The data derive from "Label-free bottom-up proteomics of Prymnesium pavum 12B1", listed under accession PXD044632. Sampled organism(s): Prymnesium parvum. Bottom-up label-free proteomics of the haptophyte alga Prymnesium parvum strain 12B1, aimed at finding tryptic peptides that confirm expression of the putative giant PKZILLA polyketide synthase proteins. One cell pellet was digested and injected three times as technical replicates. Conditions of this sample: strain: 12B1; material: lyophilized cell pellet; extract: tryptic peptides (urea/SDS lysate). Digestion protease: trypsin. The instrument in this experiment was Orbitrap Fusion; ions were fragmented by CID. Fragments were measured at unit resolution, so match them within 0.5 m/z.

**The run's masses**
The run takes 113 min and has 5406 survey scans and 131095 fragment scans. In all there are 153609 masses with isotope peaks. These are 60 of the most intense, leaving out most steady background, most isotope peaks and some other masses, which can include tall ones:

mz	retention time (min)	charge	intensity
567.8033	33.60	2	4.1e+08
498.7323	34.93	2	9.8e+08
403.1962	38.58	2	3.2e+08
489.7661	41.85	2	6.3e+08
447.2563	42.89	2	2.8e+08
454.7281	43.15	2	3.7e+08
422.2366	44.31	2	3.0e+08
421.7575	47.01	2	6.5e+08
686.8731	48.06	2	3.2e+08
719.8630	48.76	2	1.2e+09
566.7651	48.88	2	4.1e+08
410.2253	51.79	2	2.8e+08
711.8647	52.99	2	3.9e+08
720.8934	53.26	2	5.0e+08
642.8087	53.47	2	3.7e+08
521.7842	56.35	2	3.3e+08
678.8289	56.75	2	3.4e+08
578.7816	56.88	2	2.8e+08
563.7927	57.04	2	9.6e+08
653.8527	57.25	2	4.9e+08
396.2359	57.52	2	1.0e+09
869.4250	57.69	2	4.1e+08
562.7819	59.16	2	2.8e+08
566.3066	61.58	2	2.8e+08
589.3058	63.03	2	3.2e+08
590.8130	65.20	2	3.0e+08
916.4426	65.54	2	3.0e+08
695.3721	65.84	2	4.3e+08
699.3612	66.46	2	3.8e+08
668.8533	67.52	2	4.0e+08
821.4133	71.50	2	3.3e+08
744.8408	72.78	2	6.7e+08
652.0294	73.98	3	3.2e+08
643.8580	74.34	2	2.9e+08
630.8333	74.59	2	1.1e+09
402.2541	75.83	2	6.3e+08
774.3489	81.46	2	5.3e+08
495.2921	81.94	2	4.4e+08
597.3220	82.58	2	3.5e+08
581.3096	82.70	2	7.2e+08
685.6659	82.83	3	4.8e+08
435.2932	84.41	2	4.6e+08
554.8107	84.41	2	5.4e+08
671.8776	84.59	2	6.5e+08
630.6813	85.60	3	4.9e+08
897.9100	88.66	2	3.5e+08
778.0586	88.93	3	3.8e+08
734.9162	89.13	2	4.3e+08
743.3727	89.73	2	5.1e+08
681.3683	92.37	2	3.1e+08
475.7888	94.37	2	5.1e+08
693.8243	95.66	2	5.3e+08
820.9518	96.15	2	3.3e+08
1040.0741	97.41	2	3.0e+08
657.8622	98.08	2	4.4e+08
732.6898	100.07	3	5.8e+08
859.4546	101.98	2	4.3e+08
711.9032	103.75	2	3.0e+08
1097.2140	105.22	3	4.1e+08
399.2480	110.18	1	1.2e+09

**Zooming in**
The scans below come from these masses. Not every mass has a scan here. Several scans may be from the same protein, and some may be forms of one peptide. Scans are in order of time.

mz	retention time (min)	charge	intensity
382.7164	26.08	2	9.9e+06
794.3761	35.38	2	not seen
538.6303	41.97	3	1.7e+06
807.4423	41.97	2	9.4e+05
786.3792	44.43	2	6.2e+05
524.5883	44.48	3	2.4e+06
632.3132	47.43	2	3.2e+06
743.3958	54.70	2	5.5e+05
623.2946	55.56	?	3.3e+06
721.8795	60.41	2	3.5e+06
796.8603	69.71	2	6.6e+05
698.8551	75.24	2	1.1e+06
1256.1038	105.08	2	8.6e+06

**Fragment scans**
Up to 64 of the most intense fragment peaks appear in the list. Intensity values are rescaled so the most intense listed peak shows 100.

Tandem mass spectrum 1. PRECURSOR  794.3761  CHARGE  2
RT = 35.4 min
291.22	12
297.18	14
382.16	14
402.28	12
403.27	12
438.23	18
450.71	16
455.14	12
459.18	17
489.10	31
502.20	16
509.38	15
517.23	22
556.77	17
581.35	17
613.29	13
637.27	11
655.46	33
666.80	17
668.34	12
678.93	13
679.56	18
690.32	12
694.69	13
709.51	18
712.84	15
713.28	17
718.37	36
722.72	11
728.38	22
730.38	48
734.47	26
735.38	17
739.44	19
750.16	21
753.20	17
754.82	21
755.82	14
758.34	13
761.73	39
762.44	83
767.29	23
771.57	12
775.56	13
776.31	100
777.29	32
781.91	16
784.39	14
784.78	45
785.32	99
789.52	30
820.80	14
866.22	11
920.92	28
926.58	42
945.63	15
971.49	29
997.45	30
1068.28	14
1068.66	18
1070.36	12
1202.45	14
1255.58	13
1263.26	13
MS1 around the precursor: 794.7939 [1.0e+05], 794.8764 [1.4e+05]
Explained peaks: 402.28 is y3; 718.37 is y6; 789.52 is y7; 926.58 is y8; 997.45 is y9; 1068.66 is y10; 971.49 is b10; 502.20 is b5-18; 785.32 is p-18^2
Possible sequences: {"M(+15.99)DGSLAAHATQSNLR": "99%"}
From: Uncharacterized protein (AB1Y20_015700, A0AB34K1P7)

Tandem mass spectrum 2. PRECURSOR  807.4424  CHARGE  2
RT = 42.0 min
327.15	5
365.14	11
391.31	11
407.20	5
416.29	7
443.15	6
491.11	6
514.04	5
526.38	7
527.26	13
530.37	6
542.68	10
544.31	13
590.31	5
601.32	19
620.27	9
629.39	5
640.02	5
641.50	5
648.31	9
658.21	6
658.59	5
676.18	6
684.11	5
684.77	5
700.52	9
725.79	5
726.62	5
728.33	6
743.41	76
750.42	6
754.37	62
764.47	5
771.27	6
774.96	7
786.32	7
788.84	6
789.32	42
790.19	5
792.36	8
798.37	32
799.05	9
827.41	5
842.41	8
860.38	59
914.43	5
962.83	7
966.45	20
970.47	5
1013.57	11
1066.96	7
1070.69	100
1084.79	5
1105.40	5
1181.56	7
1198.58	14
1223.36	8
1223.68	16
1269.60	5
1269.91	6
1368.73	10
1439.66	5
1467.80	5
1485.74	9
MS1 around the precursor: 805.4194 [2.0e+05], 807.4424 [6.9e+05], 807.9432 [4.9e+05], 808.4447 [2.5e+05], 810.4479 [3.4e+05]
Explained peaks: 530.37 is y5; 601.32 is y6; 700.52 is y7; 1070.69 is y11; 1198.58 is y12; 1485.74 is y15; 743.41 is y15^2; 416.29 is b4; 544.31 is b5; 641.50 is b6; 728.33 is b7; 914.43 is b9; 1013.57 is b10; 542.68 is b11^2; 1368.73 is b14; 327.15 is b3-18; 526.38 is b5-18; 527.26 is b5-17; 798.37 is p-18^2
Possible sequences: {"KSEAQPSSVVAANVVK": "99%"}
From: ADP,ATP carrier protein (AB1Y20_013107, A0AB34IMH3)

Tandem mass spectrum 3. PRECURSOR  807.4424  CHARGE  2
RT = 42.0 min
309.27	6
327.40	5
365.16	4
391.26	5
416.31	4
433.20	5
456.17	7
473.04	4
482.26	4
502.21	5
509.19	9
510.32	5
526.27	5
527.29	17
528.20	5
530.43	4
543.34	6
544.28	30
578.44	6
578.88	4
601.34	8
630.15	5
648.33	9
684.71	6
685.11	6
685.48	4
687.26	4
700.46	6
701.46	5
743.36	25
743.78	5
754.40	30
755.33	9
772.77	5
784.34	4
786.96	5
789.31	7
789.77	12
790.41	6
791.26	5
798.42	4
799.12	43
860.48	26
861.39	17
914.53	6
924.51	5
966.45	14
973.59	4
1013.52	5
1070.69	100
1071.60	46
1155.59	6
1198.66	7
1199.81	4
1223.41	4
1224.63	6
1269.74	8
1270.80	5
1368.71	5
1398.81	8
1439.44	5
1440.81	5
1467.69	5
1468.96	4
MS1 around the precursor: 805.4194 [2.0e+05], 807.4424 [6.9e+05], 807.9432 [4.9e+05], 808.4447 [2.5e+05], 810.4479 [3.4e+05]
Same precursor as scan 2 and at about the same time. Recurring here: scan 2's b9, b10, b14, y5, y6, y11, y12 and y15^2.
Explained peaks: 530.43 is y5; 601.34 is y6; 973.59 is y10; 1070.69 is y11; 1198.66 is y12; 1269.74 is y13; 1398.81 is y14; 743.36 is y15^2; 416.31 is b4; 544.28 is b5; 914.53 is b9; 1013.52 is b10; 1155.59 is b12; 1368.71 is b14; 526.27 is b5-18; 527.29 is b5-17; 528.20 is b5-17+i; 1071.60 is y11+i; 1199.81 is y12+i; 1270.80 is y13+i
Possible sequences: {"KSEAQPSSVVAANVVK": "99%"}
From: ADP,ATP carrier protein (AB1Y20_013107, A0AB34IMH3)

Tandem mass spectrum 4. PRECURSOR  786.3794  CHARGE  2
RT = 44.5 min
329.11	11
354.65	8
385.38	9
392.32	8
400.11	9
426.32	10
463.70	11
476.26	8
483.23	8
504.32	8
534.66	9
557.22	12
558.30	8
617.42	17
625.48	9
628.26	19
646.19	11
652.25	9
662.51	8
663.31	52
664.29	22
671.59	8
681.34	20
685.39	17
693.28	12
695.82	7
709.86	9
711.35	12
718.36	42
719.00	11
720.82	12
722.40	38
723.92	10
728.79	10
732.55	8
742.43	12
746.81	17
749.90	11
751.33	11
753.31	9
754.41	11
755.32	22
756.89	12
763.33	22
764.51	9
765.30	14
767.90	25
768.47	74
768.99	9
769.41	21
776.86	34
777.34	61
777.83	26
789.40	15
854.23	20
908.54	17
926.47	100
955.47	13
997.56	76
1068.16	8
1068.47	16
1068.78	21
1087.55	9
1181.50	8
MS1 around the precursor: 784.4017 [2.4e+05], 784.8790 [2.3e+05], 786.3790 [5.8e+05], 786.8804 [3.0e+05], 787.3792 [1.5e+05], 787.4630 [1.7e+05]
Against scan 1, this peptide measures about 15.99 Da lighter. Recurring here: that scan's y6, y7, y8, y9 and y10. Shifted by that mass: scan 1's b10 to 955.47.
Explained peaks: 617.42 is y5; 718.36 is y6; 789.40 is y7; 926.47 is y8; 463.70 is y8^2; 997.56 is y9; 1068.47 is y10; 1181.50 is y11; 663.31 is y13^2; 720.82 is y14^2; 504.32 is b5; 646.19 is b7; 392.32 is b8^2; 854.23 is b9; 955.47 is b10; 557.22 is b6-18; 628.26 is b7-18; 765.30 is b8-18; 476.26 is a5; 777.34 is p-18^2
Possible sequences: {"MDGSLAAHATQSNLR": "99%"}
From: Uncharacterized protein (AB1Y20_015700, A0AB34K1P7)

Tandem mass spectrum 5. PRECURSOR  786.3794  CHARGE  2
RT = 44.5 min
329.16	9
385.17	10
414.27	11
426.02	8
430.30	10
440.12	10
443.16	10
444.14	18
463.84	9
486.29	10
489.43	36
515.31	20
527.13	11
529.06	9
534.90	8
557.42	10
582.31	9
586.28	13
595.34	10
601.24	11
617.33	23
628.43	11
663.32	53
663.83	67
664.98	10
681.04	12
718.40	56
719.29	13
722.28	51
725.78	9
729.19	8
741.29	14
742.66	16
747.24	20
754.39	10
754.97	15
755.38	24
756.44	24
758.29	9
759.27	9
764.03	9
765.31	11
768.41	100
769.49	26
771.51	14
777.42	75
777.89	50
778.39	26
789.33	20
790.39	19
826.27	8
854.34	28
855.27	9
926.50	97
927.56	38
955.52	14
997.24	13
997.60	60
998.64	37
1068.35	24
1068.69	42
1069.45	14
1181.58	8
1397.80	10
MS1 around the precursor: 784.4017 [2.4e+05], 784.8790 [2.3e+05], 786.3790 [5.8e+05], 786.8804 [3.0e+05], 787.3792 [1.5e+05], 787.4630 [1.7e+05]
Same precursor as scan 4 and at about the same time. Recurring here: scan 4's y5, y6, y7, y8, y8^2, y9, y10 and y11.
Explained peaks: 489.43 is y4; 617.33 is y5; 718.40 is y6; 789.33 is y7; 926.50 is y8; 463.84 is y8^2; 997.60 is y9; 1068.69 is y10; 534.90 is y10^2; 1181.58 is y11; 663.83 is y13^2; 854.34 is b9; 955.52 is b10; 1397.80 is b14; 385.17 is y3-17; 771.51 is y7-18; 486.29 is b5-18; 628.43 is b7-18; 765.31 is b8-18; 777.42 is p-18^2; 719.29 is y6+i; 855.27 is b9+i; 927.56 is y8+i; 998.64 is y9+i
Possible sequences: {"MDGSLAAHATQSNLR": "99%"}
From: Uncharacterized protein (AB1Y20_015700, A0AB34K1P7)

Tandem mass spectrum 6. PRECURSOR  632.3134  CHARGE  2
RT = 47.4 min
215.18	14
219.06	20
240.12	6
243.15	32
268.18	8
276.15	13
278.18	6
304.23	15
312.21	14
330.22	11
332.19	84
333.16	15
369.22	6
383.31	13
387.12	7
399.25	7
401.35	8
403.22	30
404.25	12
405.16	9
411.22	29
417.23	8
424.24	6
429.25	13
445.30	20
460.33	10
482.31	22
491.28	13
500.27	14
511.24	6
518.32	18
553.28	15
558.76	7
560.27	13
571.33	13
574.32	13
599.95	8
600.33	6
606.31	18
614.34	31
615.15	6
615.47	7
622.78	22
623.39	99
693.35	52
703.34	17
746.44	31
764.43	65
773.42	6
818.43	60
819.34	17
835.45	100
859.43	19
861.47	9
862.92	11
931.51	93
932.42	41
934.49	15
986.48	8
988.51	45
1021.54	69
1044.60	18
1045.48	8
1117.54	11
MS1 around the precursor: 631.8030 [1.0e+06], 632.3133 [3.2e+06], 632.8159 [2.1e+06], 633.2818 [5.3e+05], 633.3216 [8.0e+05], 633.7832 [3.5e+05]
Explained peaks: 278.18 is y2; 491.28 is y5; 606.31 is y6; 693.35 is y7; 764.43 is y8; 835.45 is y9; 934.49 is y10; 1021.54 is y11; 511.24 is y11^2; 243.15 is b2; 330.22 is b3; 429.25 is b4; 500.27 is b5; 571.33 is b6; 773.42 is b8; 986.48 is b11; 1117.54 is b12; 417.23 is y4-17; 818.43 is y9-17; 312.21 is b3-18; 411.22 is b4-18; 482.31 is b5-18; 553.28 is b6-18; 215.18 is a2; 401.35 is a4; 859.43 is a10; 623.39 is p-18^2; 819.34 is y9-17+i
Possible sequences: {"LESVAASDGGVMK": "99%"}
From: Uncharacterized protein (AB1Y20_015700, A0AB34K1P7)

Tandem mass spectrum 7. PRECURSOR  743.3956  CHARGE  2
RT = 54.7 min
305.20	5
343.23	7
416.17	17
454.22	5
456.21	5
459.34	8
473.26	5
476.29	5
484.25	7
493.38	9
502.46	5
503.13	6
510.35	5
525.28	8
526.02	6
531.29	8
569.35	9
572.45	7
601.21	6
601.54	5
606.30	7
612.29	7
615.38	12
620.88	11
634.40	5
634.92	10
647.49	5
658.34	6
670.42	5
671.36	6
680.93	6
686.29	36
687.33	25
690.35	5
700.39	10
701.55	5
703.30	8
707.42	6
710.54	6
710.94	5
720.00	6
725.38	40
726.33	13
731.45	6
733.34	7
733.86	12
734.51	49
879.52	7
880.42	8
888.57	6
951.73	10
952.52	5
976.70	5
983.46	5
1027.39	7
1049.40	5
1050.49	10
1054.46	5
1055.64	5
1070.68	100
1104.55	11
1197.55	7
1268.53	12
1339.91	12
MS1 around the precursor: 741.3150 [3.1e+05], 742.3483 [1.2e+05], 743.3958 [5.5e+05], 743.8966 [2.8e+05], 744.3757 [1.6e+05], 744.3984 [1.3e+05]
Against scan 2, this peptide measures about 128.09 Da lighter. The peaks in common include scan 2's y6, y7 and y11. Moved by the same mass: that scan's b5 to 416.17 (b4 here).
Explained peaks: 459.34 is y4; 601.54 is y6; 700.39 is y7; 1070.68 is y11; 416.17 is b4; 1339.91 is b14; 572.45 is a6; 734.51 is p-18^2; 701.55 is y7+i
Possible sequences: {"SEAQPSSVVAANVVK": "99%"}
From: ADP,ATP carrier protein (AB1Y20_013107, A0AB34IMH3)

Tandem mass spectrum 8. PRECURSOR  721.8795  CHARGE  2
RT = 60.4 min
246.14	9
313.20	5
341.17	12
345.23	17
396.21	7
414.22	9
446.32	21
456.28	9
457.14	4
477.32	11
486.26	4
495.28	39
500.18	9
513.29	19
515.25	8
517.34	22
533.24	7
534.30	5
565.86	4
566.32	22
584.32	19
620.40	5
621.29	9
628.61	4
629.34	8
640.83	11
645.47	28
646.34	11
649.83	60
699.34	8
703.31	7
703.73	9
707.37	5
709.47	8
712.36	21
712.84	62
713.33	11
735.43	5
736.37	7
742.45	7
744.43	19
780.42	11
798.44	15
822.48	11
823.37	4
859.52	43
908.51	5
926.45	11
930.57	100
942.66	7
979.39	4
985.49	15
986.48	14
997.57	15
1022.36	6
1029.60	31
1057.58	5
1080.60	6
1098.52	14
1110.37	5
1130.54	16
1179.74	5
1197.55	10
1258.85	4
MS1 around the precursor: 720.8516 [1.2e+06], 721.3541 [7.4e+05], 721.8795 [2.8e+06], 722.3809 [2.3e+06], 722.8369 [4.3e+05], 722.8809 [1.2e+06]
Explained peaks: 246.14 is y2; 345.23 is y3; 446.32 is y4; 517.34 is y5; 645.47 is y6; 744.43 is y7; 859.52 is y8; 930.57 is y9; 1029.60 is y10; 515.25 is y10^2; 1130.54 is y11; 565.86 is y11^2; 649.83 is y13^2; 313.20 is b4; 414.22 is b5; 513.29 is b6; 584.32 is b7; 699.34 is b8; 798.44 is b9; 926.45 is b10; 997.57 is b11; 1098.52 is b12; 1197.55 is b13; 640.83 is y13-18^2; 396.21 is b5-18; 495.28 is b6-18; 566.32 is b7-18; 780.42 is b9-18; 908.51 is b10-18; 979.39 is b11-18; 1080.60 is b12-18; 1179.74 is b13-18; 712.84 is p-18^2; 646.34 is y6+i
Possible sequences: {"GSPATVADVQATVAR": "99%"}
From: Uncharacterized protein (AB1Y20_015700, A0AB34K1P7)

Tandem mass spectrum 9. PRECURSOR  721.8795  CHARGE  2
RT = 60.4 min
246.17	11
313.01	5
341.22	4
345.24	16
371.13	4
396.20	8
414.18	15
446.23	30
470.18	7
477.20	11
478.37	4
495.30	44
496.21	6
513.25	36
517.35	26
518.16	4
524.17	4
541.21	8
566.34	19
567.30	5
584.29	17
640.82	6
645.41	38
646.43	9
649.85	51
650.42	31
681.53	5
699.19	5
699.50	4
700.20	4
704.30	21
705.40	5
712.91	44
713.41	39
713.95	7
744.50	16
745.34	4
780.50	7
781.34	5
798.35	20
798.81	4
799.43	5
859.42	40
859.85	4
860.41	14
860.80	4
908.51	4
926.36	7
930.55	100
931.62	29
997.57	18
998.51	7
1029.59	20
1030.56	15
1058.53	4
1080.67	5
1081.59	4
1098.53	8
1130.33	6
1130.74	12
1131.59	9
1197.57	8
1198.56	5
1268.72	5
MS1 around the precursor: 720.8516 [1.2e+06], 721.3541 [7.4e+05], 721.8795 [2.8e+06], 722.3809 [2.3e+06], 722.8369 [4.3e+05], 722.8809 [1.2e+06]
The same precursor as scan 8 and at about the same time. Recurring here: that scan's y5, y6, y7, y8, y9, y10, y11 and y13^2.
Explained peaks: 246.17 is y2; 345.24 is y3; 446.23 is y4; 517.35 is y5; 645.41 is y6; 744.50 is y7; 859.42 is y8; 930.55 is y9; 1029.59 is y10; 1130.74 is y11; 649.85 is y13^2; 414.18 is b5; 513.25 is b6; 584.29 is b7; 798.35 is b9; 926.36 is b10; 997.57 is b11; 1098.53 is b12; 1197.57 is b13; 1268.72 is b14; 396.20 is b5-18; 495.30 is b6-18; 566.34 is b7-18; 780.50 is b9-18; 908.51 is b10-18; 1080.67 is b12-18; 712.91 is p-18^2; 518.16 is y5+i; 646.43 is y6+i; 745.34 is y7+i; 931.62 is y9+i; 998.51 is b11+i; 1030.56 is y10+i; 1131.59 is y11+i; 1198.56 is b13+i
Possible sequences: {"GSPATVADVQATVAR": "99%"}
From: Uncharacterized protein (AB1Y20_015700, A0AB34K1P7)

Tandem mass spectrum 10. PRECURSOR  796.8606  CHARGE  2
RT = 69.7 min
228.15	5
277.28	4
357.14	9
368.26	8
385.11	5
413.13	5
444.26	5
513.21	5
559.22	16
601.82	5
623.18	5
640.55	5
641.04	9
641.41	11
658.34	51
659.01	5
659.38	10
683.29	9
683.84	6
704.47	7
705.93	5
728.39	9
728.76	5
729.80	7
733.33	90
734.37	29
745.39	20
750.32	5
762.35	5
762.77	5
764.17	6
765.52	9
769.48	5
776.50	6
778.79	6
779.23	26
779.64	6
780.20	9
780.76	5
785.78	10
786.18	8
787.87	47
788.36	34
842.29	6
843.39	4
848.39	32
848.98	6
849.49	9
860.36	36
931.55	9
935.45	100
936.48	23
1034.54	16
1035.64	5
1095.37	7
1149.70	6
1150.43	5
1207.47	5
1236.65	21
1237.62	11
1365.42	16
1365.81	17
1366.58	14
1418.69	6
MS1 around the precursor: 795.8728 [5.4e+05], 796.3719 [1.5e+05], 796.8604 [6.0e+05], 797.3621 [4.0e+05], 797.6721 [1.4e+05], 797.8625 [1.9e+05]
Explained peaks: 733.33 is y6; 848.39 is y7; 935.45 is y8; 1034.54 is y9; 1236.65 is y11; 1365.81 is y12; 683.29 is y12^2; 228.15 is b2; 357.14 is b3; 444.26 is b4; 559.22 is b5; 658.34 is b6; 745.39 is b7; 860.36 is b8; 1418.69 is b13; 641.41 is b6-17; 728.39 is b7-17; 842.29 is b8-18; 787.87 is p-18^2; 734.37 is y6+i; 936.48 is y8+i; 1035.64 is y9+i; 1237.62 is y11+i
Possible sequences: {"NIESDVSDPC(+57.02)STLR": "99%"}
From: Uncharacterized protein (AB1Y20_018517, A0AB34JNZ6)

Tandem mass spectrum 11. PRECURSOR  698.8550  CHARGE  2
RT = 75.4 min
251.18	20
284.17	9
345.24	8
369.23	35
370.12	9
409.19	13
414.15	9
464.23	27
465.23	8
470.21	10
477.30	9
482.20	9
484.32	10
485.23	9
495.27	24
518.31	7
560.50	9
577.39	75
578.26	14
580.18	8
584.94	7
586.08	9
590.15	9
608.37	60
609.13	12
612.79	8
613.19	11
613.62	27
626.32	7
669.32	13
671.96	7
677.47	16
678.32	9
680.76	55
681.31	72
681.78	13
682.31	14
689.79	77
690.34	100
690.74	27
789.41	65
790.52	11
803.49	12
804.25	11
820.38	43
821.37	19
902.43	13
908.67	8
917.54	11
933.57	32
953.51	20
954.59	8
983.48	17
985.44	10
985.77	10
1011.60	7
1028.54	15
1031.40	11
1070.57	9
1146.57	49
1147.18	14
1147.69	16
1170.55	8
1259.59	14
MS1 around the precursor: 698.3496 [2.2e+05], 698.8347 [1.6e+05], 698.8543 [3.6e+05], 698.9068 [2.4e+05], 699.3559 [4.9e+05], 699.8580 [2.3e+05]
Explained peaks: 464.23 is y4; 577.39 is y5; 789.41 is y7; 902.43 is y8; 1146.57 is y10; 1259.59 is y11; 251.18 is b2; 495.27 is b4; 608.37 is b5; 820.38 is b7; 933.57 is b8; 477.30 is b4-18; 580.18 is a5; 690.34 is p-18^2; 465.23 is y4+i; 578.26 is y5+i; 790.52 is y7+i; 821.37 is b7+i
Possible sequences: {"HLDEIPDLPYGK": "99%"}
From: Uncharacterized protein (AB1Y20_015700, A0AB34K1P7)

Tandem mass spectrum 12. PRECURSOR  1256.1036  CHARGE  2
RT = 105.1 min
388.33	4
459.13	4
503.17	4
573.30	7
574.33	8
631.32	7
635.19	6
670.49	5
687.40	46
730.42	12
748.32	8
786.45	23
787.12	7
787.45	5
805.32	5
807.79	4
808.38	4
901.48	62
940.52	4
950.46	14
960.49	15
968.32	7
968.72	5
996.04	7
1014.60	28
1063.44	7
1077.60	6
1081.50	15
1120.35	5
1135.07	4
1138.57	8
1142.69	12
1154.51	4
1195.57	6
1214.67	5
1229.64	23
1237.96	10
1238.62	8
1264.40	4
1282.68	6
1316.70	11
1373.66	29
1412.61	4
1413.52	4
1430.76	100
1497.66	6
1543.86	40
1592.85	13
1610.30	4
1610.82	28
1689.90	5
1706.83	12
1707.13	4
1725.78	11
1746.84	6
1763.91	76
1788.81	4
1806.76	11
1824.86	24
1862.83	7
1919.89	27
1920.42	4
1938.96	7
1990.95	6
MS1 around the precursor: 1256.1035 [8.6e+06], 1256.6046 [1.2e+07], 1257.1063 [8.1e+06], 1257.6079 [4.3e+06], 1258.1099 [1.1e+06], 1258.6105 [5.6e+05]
Explained peaks: none
Possible sequences: not identified

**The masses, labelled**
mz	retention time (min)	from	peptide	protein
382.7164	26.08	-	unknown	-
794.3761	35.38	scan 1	M(+15.99)DGSLAAHATQSNLR	Uncharacterized protein (A0AB34K1P7)
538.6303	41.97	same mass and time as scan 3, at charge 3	KSEAQPSSVVAANVVK	ADP,ATP carrier protein (A0AB34IMH3)
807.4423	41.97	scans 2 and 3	KSEAQPSSVVAANVVK	ADP,ATP carrier protein (A0AB34IMH3)
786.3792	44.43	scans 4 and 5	MDGSLAAHATQSNLR	Uncharacterized protein (A0AB34K1P7)
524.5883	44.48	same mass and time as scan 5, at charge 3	MDGSLAAHATQSNLR	Uncharacterized protein (A0AB34K1P7)
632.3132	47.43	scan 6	LESVAASDGGVMK	Uncharacterized protein (A0AB34K1P7)
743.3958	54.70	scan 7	SEAQPSSVVAANVVK	ADP,ATP carrier protein (A0AB34IMH3)
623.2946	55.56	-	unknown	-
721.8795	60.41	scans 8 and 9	GSPATVADVQATVAR	Uncharacterized protein (A0AB34K1P7)
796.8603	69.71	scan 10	NIESDVSDPC(+57.02)STLR	Uncharacterized protein (A0AB34JNZ6)
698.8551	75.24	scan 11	HLDEIPDLPYGK	Uncharacterized protein (A0AB34K1P7)
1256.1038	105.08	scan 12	unknown	-

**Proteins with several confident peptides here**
- Scans 1, 4, 5, 6, 8, 9 and 11: 4 peptides of Uncharacterized protein (AB1Y20_015700, A0AB34K1P7). These scans cover residues 15-27, 242-256, 476-487 and 623-637 of its 640 residues.
- Scans 2, 3 and 7: 2 peptides of ADP,ATP carrier protein (AB1Y20_013107, A0AB34IMH3). These scans cover residues 140-155 of its 343 residues.